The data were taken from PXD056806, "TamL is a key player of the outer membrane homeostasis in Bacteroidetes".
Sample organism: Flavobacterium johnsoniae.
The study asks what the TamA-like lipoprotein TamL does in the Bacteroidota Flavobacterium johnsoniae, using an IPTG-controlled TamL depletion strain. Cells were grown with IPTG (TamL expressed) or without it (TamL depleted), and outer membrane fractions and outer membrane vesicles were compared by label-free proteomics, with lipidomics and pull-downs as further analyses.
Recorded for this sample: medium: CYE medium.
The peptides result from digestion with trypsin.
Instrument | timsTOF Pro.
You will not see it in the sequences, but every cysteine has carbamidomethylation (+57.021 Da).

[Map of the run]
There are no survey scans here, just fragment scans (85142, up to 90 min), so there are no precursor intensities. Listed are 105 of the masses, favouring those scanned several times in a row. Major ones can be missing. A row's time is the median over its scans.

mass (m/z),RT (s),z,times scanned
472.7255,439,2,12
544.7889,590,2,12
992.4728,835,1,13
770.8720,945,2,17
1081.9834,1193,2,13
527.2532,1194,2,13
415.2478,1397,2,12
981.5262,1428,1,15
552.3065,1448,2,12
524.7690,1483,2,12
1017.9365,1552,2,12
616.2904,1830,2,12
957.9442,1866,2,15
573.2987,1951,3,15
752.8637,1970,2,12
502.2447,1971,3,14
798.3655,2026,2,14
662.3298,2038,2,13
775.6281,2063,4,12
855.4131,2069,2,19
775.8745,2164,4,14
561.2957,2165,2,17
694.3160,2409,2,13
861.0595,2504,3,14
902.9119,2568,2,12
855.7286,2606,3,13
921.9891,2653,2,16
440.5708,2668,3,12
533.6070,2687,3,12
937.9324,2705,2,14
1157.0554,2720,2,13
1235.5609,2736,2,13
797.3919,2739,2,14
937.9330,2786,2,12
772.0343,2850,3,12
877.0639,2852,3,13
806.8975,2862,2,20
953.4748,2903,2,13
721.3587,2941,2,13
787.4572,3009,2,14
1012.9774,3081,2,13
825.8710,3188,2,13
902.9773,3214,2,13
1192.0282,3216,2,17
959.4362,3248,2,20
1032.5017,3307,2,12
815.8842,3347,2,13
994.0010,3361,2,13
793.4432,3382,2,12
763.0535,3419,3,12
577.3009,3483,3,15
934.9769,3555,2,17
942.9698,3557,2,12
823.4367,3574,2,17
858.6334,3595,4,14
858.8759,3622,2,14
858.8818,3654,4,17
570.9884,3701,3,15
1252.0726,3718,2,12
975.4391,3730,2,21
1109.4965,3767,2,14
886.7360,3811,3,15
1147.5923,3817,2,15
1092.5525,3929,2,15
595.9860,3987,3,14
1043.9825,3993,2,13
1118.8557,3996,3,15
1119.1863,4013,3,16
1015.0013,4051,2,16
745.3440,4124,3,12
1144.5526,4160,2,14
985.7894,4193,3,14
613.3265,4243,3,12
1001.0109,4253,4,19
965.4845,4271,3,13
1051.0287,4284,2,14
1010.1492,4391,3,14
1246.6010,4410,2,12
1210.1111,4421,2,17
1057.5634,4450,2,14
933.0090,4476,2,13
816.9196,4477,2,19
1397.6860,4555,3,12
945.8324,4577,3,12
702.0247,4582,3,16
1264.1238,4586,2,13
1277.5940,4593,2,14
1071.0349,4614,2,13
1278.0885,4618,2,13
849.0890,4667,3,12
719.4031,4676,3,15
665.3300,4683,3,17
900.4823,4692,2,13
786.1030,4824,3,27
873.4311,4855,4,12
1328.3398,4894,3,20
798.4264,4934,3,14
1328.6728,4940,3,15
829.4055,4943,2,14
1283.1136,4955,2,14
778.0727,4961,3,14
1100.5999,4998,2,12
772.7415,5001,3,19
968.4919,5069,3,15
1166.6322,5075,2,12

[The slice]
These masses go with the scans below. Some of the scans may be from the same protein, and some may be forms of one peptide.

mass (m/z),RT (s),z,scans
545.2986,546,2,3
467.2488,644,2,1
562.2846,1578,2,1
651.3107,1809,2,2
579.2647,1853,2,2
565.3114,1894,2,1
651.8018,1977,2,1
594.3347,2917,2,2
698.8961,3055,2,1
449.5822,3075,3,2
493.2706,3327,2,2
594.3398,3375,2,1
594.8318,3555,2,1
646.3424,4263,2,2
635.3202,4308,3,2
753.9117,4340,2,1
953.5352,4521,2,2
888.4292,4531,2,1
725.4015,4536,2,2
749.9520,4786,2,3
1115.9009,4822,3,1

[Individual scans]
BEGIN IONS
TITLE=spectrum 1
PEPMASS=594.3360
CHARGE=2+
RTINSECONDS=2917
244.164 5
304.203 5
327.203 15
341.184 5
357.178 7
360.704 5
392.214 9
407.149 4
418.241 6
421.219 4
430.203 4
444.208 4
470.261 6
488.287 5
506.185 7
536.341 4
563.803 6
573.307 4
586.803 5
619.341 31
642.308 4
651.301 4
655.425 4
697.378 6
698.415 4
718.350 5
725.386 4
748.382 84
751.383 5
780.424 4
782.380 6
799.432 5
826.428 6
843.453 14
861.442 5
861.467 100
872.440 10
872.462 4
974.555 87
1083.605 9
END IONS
Peptide candidates:
1. NVLIENISSAK: firm, 99%
Protein: non-specific protein-tyrosine kinase (wzc, A5FN22)
Peak labels:
| m/z | ion |
|---|---|
| 327.203 | b_3 |
| 357.178 | internal-IEN |
| 392.214 | y_4 |
| 444.208 | internal-ENIS |
| 470.261 | internal-LIEN |
| 619.341 | y_6 |
| 748.382 | y_7 |
| 843.453 | y_8-18 |
| 861.467 | y_8 |
| 974.555 | y_9 |

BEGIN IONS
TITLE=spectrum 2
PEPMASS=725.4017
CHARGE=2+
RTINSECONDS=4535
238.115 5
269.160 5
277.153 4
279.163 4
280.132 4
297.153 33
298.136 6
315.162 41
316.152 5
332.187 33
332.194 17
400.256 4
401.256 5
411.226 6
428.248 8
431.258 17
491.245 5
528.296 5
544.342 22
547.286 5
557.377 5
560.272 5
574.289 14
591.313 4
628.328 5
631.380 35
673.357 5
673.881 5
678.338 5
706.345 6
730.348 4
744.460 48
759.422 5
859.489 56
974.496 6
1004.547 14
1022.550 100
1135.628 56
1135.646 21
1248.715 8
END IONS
Peptide candidates:
1. NSLLYDLSLVNAK: firm, 99%
Protein: non-specific protein-tyrosine kinase (wzc, A5FN22)
Peak labels:
| m/z | ion |
|---|---|
| 277.153 | internal-LY |
| 297.153 | b_3-18 |
| 298.136 | b_3-17 |
| 315.162 | b_3 |
| 316.152 | internal-DLS |
| 332.194 | y_3 |
| 400.256 | a_4 |
| 411.226 | b_4-17 |
| 428.248 | b_4 |
| 431.258 | y_4 |
| 544.342 | y_5 |
| 574.289 | b_5-17 |
| 591.313 | b_5 |
| 631.380 | y_6 |
| 706.345 | b_6 |
| 744.460 | y_7 |
| 859.489 | y_8 |
| 1004.547 | y_9-18 |
| 1022.550 | y_9 |
| 1135.628 | y_10 |
| 1248.715 | y_11 |

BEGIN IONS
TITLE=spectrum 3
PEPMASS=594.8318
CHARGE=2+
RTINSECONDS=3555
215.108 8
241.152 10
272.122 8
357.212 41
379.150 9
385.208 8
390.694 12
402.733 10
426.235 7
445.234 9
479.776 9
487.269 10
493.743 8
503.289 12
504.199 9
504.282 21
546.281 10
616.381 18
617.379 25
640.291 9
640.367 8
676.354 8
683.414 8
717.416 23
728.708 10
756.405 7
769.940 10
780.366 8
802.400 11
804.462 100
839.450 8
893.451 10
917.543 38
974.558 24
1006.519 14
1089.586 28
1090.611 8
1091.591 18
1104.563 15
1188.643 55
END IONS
Peptide candidates:
1. VN[Deamidated]GISTILQSR: firm, 99%
Protein: non-specific protein-tyrosine kinase (wzc, A5FN22)
Peak labels:
| m/z | ion |
|---|---|
| 272.122 | b_3 |
| 357.212 | a_4 |
| 385.208 | b_4 |
| 402.733 | y_7^2+ |
| 503.289 | y_4 |
| 616.381 | y_5 |
| 717.416 | y_6 |
| 804.462 | y_7 |
| 917.543 | y_8 |
| 974.558 | y_9 |
| 1089.586 | y_10 |

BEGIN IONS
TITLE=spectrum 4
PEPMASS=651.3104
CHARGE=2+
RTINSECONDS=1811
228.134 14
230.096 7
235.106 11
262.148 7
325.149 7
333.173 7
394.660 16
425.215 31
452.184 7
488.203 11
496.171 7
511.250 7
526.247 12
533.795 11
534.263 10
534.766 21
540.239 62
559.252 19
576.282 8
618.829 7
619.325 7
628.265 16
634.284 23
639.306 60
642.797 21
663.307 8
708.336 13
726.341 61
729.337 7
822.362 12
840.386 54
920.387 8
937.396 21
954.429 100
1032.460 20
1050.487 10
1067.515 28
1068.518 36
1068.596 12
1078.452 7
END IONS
Peptide candidates:
1. AYLNNSVDYSR: firm, 99%
Protein: non-specific protein-tyrosine kinase (wzc, A5FN22)
Peak labels:
| m/z | ion |
|---|---|
| 228.134 | internal-LN |
| 235.106 | b_2 |
| 262.148 | y_2 |
| 425.215 | y_3 |
| 534.263 | y_9^2+ |
| 540.239 | y_4 |
| 559.252 | b_5-17 |
| 576.282 | b_5 |
| 639.306 | y_5 |
| 642.797 | parent-17^2+ |
| 663.307 | b_6 |
| 708.336 | y_6-18 |
| 726.341 | y_6 |
| 822.362 | y_7-18 |
| 840.386 | y_7 |
| 937.396 | y_8-17 |
| 954.429 | y_8 |
| 1050.487 | y_9-17 |
| 1067.515 | y_9 |
| 1068.518 | y_9 M+1 |

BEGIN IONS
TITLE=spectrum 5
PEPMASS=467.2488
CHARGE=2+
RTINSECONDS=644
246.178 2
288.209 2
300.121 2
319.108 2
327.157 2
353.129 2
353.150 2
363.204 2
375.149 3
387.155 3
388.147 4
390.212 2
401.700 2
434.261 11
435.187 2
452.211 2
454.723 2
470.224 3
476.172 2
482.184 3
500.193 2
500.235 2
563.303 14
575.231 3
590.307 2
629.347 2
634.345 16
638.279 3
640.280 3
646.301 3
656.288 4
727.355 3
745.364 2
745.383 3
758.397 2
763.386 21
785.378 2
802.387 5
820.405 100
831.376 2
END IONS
Peptide candidates:
1. IGEAESTVK: firm, 99%
Protein: non-specific protein-tyrosine kinase (wzc, A5FN22)
Peak labels:
| m/z | ion |
|---|---|
| 246.178 | y_2 |
| 401.700 | y_8-18^2+ |
| 434.261 | y_4 |
| 500.235 | b_5 |
| 563.303 | y_5 |
| 634.345 | y_6 |
| 763.386 | y_7 |
| 802.387 | y_8-18 |
| 820.405 | y_8 |

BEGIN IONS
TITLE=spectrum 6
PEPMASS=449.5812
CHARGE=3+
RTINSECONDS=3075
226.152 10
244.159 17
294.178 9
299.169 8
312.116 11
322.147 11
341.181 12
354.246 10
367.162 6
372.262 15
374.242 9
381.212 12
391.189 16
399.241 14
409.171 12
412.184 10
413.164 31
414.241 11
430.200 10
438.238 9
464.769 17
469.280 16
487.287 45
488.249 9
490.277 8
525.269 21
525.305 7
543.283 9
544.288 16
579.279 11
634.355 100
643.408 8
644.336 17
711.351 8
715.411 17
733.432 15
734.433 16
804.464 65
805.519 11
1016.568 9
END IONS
Peptide candidates:
1. ESVNLAVFDKPK: firm, 99%
Protein: non-specific protein-tyrosine kinase (wzc, A5FN22)
Peak labels:
| m/z | ion |
|---|---|
| 341.181 | internal-DKP |
| 372.262 | y_3 |
| 412.184 | b_4-18 |
| 413.164 | b_4-17 |
| 430.200 | b_4 |
| 469.280 | y_4-18 |
| 487.287 | y_4 |
| 525.269 | b_5-18 |
| 543.283 | b_5 |
| 634.355 | y_5 |
| 715.411 | y_6-18 |
| 733.432 | y_6 |
| 804.464 | y_7 |

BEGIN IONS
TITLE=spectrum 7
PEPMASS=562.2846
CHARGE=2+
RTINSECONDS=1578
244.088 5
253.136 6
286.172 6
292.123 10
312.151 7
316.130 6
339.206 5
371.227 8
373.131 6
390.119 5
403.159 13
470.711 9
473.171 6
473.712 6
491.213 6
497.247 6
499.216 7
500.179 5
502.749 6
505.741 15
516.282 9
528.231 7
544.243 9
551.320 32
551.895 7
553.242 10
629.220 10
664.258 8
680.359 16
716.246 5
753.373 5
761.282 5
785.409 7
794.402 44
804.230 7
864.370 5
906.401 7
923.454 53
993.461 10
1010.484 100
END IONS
Peptide candidates:
1. LSENEYQIK: firm, 99%
Protein: non-specific protein-tyrosine kinase (wzc, A5FN22)
Peak labels:
| m/z | ion |
|---|---|
| 312.151 | b_3-18 |
| 371.227 | y_3-17 |
| 505.741 | y_8^2+ |
| 551.320 | y_4 |
| 680.359 | y_5 |
| 794.402 | y_6 |
| 864.370 | b_7 |
| 1010.484 | y_8 |

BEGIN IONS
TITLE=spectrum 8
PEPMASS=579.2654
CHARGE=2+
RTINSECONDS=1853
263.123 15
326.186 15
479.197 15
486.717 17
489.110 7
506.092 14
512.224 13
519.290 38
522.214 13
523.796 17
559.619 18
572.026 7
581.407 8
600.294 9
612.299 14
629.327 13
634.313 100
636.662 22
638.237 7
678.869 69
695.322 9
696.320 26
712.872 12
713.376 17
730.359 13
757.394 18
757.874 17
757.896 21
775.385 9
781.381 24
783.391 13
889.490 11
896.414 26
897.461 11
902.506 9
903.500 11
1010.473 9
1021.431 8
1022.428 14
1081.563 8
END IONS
Peptide candidates:
1. FNDFN[Deamidated]GTVSR: firm, 99%
Protein: non-specific protein-tyrosine kinase (wzc, A5FN22)
Peak labels:
| m/z | ion |
|---|---|
| 519.290 | y_5 |
| 634.313 | y_6 |
| 781.381 | y_7 |
| 896.414 | y_8 |
| 1010.473 | y_9 |

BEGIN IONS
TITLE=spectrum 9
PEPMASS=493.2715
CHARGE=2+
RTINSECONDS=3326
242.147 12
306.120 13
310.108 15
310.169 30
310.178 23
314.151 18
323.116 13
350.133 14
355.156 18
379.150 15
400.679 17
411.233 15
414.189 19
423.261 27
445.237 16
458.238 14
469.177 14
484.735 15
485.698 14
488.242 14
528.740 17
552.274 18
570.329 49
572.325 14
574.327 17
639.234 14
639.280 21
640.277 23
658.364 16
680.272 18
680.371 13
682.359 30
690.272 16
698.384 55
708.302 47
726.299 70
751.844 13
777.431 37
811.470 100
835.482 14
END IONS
Peptide candidates:
1. SSLQFLYK: firm, 99%
Protein: non-specific protein-tyrosine kinase (wzc, A5FN22)
Peak labels:
| m/z | ion |
|---|---|
| 310.178 | y_2 |
| 423.261 | y_3 |
| 570.329 | y_4 |
| 658.364 | b_6-18 |
| 698.384 | y_5 |
| 811.470 | y_6 |

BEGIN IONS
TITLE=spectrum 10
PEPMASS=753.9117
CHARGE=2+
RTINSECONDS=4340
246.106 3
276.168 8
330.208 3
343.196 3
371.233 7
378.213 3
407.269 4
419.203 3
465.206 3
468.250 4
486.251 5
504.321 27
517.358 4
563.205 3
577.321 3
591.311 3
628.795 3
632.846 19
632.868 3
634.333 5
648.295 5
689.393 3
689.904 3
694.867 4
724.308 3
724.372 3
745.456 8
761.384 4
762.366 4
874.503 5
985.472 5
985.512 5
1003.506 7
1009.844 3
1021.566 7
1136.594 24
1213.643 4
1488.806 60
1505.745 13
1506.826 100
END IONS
Peptide candidates:
1. EIKDFEQIPLFK: firm, 99%
Protein: Acriflavin resistance protein (Fjoh_4285, A5FBY4)
Peak labels:
| m/z | ion |
|---|---|
| 276.168 | y_2-18 |
| 371.233 | b_3 |
| 407.269 | y_3 |
| 468.250 | b_4-18 |
| 486.251 | b_4 |
| 504.321 | y_4 |
| 632.846 | y_10^2+ |
| 689.393 | y_11^2+ |
| 745.456 | y_6 |
| 762.366 | b_6 |
| 874.503 | y_7 |
| 985.512 | b_8-18 |
| 1003.506 | b_8 |
| 1021.566 | y_8 |
| 1136.594 | y_9 |
| 1213.643 | b_10 |
| 1506.826 | parent |

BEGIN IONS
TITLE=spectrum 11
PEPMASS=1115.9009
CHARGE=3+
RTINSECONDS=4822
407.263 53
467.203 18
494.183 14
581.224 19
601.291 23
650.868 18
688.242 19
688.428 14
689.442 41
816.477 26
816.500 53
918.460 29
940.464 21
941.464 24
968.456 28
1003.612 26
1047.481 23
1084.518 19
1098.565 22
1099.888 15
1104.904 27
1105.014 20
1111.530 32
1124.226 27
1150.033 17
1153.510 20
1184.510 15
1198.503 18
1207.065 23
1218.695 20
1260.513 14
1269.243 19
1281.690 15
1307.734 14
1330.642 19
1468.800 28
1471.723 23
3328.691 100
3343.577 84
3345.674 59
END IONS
Peptide candidates:
1. IPFENPSVSLITYSDNTYSNTSVQPAIFLK: tentative, 60%
Protein: non-specific protein-tyrosine kinase (wzc, A5FN22), if the peptide is right
Peak labels:
| m/z | ion |
|---|---|
| 407.263 | y_3 |
| 601.291 | b_5 |
| 688.428 | y_6 |
| 816.500 | y_7 |
| 1281.690 | b_12-17 |
| 3345.674 | parent |

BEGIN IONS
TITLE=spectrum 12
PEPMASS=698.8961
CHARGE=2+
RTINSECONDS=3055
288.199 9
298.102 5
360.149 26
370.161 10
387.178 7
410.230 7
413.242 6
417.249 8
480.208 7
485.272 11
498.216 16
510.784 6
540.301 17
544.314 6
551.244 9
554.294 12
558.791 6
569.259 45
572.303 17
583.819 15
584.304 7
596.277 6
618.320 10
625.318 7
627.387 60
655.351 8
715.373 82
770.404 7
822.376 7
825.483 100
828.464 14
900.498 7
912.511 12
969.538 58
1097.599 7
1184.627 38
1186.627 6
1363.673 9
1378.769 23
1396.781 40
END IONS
Peptide candidates:
1. VLSQGSPTPIEIR: firm, 99%
Protein: Acriflavin resistance protein (Fjoh_4285, A5FBY4)
Peak labels:
| m/z | ion |
|---|---|
| 288.199 | y_2 |
| 360.149 | internal-SQGS |
| 413.242 | y_7^2+ |
| 417.249 | y_3 |
| 485.272 | b_5 |
| 540.301 | y_10-18^2+ |
| 554.294 | b_6-18 |
| 572.303 | b_6 |
| 583.819 | y_11-18^2+ |
| 584.304 | y_11-17^2+ |
| 627.387 | y_5 |
| 770.404 | b_8 |
| 825.483 | y_7 |
| 912.511 | y_8 |
| 969.538 | y_9 |
| 1097.599 | y_10 |
| 1184.627 | y_11 |
| 1396.781 | parent |

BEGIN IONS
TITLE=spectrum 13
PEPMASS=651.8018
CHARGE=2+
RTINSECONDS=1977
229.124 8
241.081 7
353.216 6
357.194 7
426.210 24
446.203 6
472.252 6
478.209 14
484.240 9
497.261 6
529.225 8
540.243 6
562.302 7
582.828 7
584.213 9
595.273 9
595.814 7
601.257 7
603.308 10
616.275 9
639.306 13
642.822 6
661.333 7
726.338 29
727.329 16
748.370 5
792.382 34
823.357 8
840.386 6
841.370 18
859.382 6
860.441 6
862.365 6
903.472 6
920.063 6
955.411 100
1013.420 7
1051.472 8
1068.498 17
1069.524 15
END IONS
Against scan 4, the neutral mass is about 0.98 Da heavier. Shared peaks include scan 4's y_4, y_5 and y_6. Moved by the same mass: that scan's y_7 to 841.370, y_8 to 955.411, y_9 to 1068.498.
Peptide candidates:
1. AYLNN[Deamidated]SVDYSR: tentative, 60%
2. AYLN[Deamidated]NSVDYSR: speculative, 35%
The doubt is over which residue is modified.
Protein: non-specific protein-tyrosine kinase (wzc, A5FN22)
Peak labels (first sequence):
| m/z | ion |
|---|---|
| 478.209 | y_8^2+ |
| 540.243 | y_4 |
| 616.275 | y_10^2+ |
| 639.306 | y_5 |
| 726.338 | y_6 |
| 823.357 | y_7-18 |
| 841.370 | y_7 |
| 955.411 | y_8 |
| 1051.472 | y_9-17 |
| 1068.498 | y_9 |

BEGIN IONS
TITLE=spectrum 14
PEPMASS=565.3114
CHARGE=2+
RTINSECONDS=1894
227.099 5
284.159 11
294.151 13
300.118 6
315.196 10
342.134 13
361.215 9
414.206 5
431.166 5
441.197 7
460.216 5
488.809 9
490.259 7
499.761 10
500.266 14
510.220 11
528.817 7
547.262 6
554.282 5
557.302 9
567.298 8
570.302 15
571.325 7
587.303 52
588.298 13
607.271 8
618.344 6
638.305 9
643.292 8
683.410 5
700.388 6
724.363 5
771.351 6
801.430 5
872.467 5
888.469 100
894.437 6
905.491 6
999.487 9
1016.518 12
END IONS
Peptide candidates:
1. IQSTLPEDVK: firm, 99%
Protein: Acriflavin resistance protein (Fjoh_4285, A5FBY4)
Peak labels:
| m/z | ion |
|---|---|
| 294.151 | y_5^2+ |
| 441.197 | internal-PEDV |
| 490.259 | y_4 |
| 499.761 | y_9-18^2+ |
| 587.303 | y_5 |
| 700.388 | y_6 |
| 801.430 | y_7 |
| 888.469 | y_8 |
| 999.487 | y_9-17 |
| 1016.518 | y_9 |

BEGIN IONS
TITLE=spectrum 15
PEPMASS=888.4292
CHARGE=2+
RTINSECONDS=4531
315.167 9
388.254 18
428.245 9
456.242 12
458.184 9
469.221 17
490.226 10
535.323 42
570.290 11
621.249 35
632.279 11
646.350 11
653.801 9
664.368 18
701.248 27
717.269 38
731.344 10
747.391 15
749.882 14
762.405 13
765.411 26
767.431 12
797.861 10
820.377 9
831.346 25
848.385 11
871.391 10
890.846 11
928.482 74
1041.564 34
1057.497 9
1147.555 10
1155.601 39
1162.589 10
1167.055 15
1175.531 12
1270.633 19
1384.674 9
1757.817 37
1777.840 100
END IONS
Peptide candidates:
1. YDLNDNIYTEFLQK: firm, 99%
Protein: non-specific protein-tyrosine kinase (wzc, A5FN22)
Peak labels:
| m/z | ion |
|---|---|
| 388.254 | y_3 |
| 535.323 | y_4 |
| 621.249 | b_5 |
| 646.350 | y_5-18 |
| 664.368 | y_5 |
| 747.391 | y_6-18 |
| 765.411 | y_6 |
| 831.346 | b_7-17 |
| 848.385 | b_7 |
| 928.482 | y_7 |
| 1041.564 | y_8 |
| 1155.601 | y_9 |
| 1270.633 | y_10 |
| 1384.674 | y_11 |

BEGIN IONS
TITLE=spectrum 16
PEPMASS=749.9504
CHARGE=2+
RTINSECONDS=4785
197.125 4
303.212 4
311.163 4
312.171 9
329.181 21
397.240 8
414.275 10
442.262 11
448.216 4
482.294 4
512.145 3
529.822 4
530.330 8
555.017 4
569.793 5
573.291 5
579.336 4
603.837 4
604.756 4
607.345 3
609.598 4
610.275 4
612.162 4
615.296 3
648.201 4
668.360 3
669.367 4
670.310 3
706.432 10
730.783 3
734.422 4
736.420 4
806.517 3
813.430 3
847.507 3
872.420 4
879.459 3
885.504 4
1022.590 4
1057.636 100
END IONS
Peptide candidates:
1. LTNIPIIGVIGFNK: good, 90%
Protein: non-specific protein-tyrosine kinase (wzc, A5FN22)
Peak labels:
| m/z | ion |
|---|---|
| 197.125 | b_2-18 |
| 329.181 | b_3 |
| 442.262 | b_4 |
| 448.216 | y_4-17 |
| 734.422 | y_7 |
| 847.507 | y_8 |
| 1057.636 | y_10 |

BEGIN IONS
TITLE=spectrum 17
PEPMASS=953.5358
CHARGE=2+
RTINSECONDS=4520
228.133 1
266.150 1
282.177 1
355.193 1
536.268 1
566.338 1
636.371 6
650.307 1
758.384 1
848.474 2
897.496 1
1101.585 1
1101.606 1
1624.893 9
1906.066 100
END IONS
Peptide candidates:
1. LPAPSVAGIEDANIIAGVAK: tentative, 60%
Protein: non-specific protein-tyrosine kinase (wzc, A5FN22), if the peptide is right
Peak labels:
| m/z | ion |
|---|---|
| 282.177 | b_3 |
| 636.371 | b_7 |
| 848.474 | y_18^2+ |
| 1624.893 | y_17 |
| 1906.066 | parent |

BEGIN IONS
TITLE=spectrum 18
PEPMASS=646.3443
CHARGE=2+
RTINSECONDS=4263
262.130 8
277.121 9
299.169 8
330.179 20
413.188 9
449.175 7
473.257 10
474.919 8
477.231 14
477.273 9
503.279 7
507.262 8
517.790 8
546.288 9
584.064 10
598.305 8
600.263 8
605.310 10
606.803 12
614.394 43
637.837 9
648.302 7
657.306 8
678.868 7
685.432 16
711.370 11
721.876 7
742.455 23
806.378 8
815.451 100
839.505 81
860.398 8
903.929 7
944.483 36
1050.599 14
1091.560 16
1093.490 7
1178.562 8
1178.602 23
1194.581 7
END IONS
Peptide candidates:
1. LSFEPIELTDK: firm, 99%
Protein: Acriflavin resistance protein (Fjoh_4285, A5FBY4)
Peak labels:
| m/z | ion |
|---|---|
| 330.179 | b_3-18 |
| 477.231 | b_4 |
| 546.288 | y_9^2+ |
| 605.310 | y_5 |
| 637.837 | parent-17^2+ |
| 815.451 | y_7 |
| 944.483 | y_8 |
| 1091.560 | y_9 |
| 1178.602 | y_10 |

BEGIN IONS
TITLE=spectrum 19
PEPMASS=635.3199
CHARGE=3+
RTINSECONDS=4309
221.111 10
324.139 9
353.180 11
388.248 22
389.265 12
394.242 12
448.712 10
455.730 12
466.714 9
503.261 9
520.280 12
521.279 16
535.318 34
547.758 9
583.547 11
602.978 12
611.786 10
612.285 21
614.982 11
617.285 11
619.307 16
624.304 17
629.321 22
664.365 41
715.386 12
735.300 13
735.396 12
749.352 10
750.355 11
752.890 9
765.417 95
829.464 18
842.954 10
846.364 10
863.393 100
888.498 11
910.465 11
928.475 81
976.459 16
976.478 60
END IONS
Against scan 15, this peptide measures about 128.09 Da heavier. Recurring here: scan 15's y_3, y_4, y_5, y_6 and y_7. Moved by the same mass: that scan's b_5 to 749.352 (b_6 here), b_7 to 976.478 (b_8 here).
Peptide candidates:
1. KYDLNDNIYTEFLQK: firm, 99%
Protein: non-specific protein-tyrosine kinase (wzc, A5FN22)
Peak labels:
| m/z | ion |
|---|---|
| 388.248 | y_3 |
| 455.730 | y_7-18^2+ |
| 520.280 | b_4 |
| 521.279 | y_8^2+ |
| 535.318 | y_4 |
| 611.786 | b_10-18^2+ |
| 612.285 | b_10-17^2+ |
| 617.285 | b_5-17 |
| 629.321 | parent-18^3+ |
| 664.365 | y_5 |
| 749.352 | b_6 |
| 765.417 | y_6 |
| 846.364 | b_7-17 |
| 863.393 | b_7 |
| 910.465 | y_7-18 |
| 928.475 | y_7 |
| 976.478 | b_8 |

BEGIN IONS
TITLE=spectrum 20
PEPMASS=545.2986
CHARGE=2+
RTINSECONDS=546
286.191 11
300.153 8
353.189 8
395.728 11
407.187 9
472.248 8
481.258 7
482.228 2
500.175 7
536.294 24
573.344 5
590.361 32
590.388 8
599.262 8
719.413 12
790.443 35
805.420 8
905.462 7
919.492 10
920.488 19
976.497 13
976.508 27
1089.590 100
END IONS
Against scan 5, the neutral mass is about 156.10 Da heavier. Moved by the same mass: scan 5's y_4 to 590.361 (y_5 here), y_5 to 719.413 (y_6 here), y_6 to 790.443 (y_7 here), y_7 to 919.492 (y_8 here), y_8 to 976.508 (y_9 here).
Peptide candidates:
1. IGEAESTVKR: firm, 99%
Protein: non-specific protein-tyrosine kinase (wzc, A5FN22)
Peak labels:
| m/z | ion |
|---|---|
| 286.191 | y_2-17 |
| 300.153 | b_3 |
| 353.189 | b_4-18 |
| 395.728 | y_7^2+ |
| 482.228 | b_5-18 |
| 536.294 | parent-18^2+ |
| 573.344 | y_5-17 |
| 590.361 | y_5 |
| 719.413 | y_6 |
| 790.443 | y_7 |
| 919.492 | y_8 |
| 976.508 | y_9 |
| 1089.590 | parent |

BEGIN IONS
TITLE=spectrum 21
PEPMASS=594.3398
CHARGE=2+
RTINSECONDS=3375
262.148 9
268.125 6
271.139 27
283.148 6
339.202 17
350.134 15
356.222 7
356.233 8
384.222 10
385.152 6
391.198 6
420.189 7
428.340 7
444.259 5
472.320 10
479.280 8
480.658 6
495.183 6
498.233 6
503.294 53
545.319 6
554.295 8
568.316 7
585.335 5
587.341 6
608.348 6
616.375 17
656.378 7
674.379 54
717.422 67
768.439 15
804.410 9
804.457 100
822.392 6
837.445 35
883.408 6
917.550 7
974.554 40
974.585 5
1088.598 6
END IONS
Compared with scan 3, the neutral mass is about 0.98 Da lighter. Recurring here: scan 3's y_4, y_5, y_6, y_7, y_8 and y_9. Moved by the same mass: that scan's b_3 to 271.139, b_4 to 384.222, y_10 to 1088.598.
Peptide candidates:
1. VNGISTILQSR: firm, 99%
Protein: non-specific protein-tyrosine kinase (wzc, A5FN22)
Peak labels:
| m/z | ion |
|---|---|
| 262.148 | y_2 |
| 271.139 | b_3 |
| 384.222 | b_4 |
| 479.280 | y_9-17^2+ |
| 503.294 | y_4 |
| 554.295 | b_6-18 |
| 585.335 | parent-18^2+ |
| 616.375 | y_5 |
| 717.422 | y_6 |
| 804.457 | y_7 |
| 917.550 | y_8 |
| 974.554 | y_9 |
| 1088.598 | y_10 |
Likely interfering peptide: SDFYSDAIIR (2+, m/z 593.79): b_3 350.134, y_4 472.320, y_6 674.379, y_7 837.445

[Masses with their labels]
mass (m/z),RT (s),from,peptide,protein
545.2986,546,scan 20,IGEAESTVKR,wzc
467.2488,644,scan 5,IGEAESTVK,wzc
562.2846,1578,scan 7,LSENEYQIK,wzc
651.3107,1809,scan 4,AYLNNSVDYSR,wzc
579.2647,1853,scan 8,FNDFN[Deamidated]GTVSR,wzc
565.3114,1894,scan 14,IQSTLPEDVK,Acriflavin resistance protein (A5FBY4)
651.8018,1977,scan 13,AYLNN[Deamidated]SVDYSR (site uncertain),wzc
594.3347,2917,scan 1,NVLIENISSAK,wzc
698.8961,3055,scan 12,VLSQGSPTPIEIR,Acriflavin resistance protein (A5FBY4)
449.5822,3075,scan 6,ESVNLAVFDKPK,wzc
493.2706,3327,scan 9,SSLQFLYK,wzc
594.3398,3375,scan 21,VNGISTILQSR,wzc
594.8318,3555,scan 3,VN[Deamidated]GISTILQSR,wzc
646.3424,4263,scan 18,LSFEPIELTDK,Acriflavin resistance protein (A5FBY4)
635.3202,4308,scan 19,KYDLNDNIYTEFLQK,wzc
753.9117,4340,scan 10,EIKDFEQIPLFK,Acriflavin resistance protein (A5FBY4)
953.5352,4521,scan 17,LPAPSVAGIEDANIIAGVAK (uncertain),"wzc, if the peptide is right"
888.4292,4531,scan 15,YDLNDNIYTEFLQK,wzc
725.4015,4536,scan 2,NSLLYDLSLVNAK,wzc
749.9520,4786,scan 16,LTNIPIIGVIGFNK,wzc
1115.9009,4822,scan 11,IPFENPSVSLITYSDNTYSNTSVQPAIFLK (uncertain),"wzc, if the peptide is right"

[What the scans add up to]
- Scans 1, 2, 3, 4, 5, 6, 7, 8, 9, 13, 15, 16, 19, 20 and 21: 13 peptides of non-specific protein-tyrosine kinase (wzc, A5FN22). These scans cover residues 87-97, 151-159, 224-233, 354-364, 417-450, 464-478, 549-574 and 586-593 of its 815 residues. Scans 11 and 17 may belong here too.
- Scans 10, 12, 14 and 18: 4 peptides of Acriflavin resistance protein (Fjoh_4285, A5FBY4). These scans cover residues 236-247, 306-315 and 693-716 of its 1095 residues.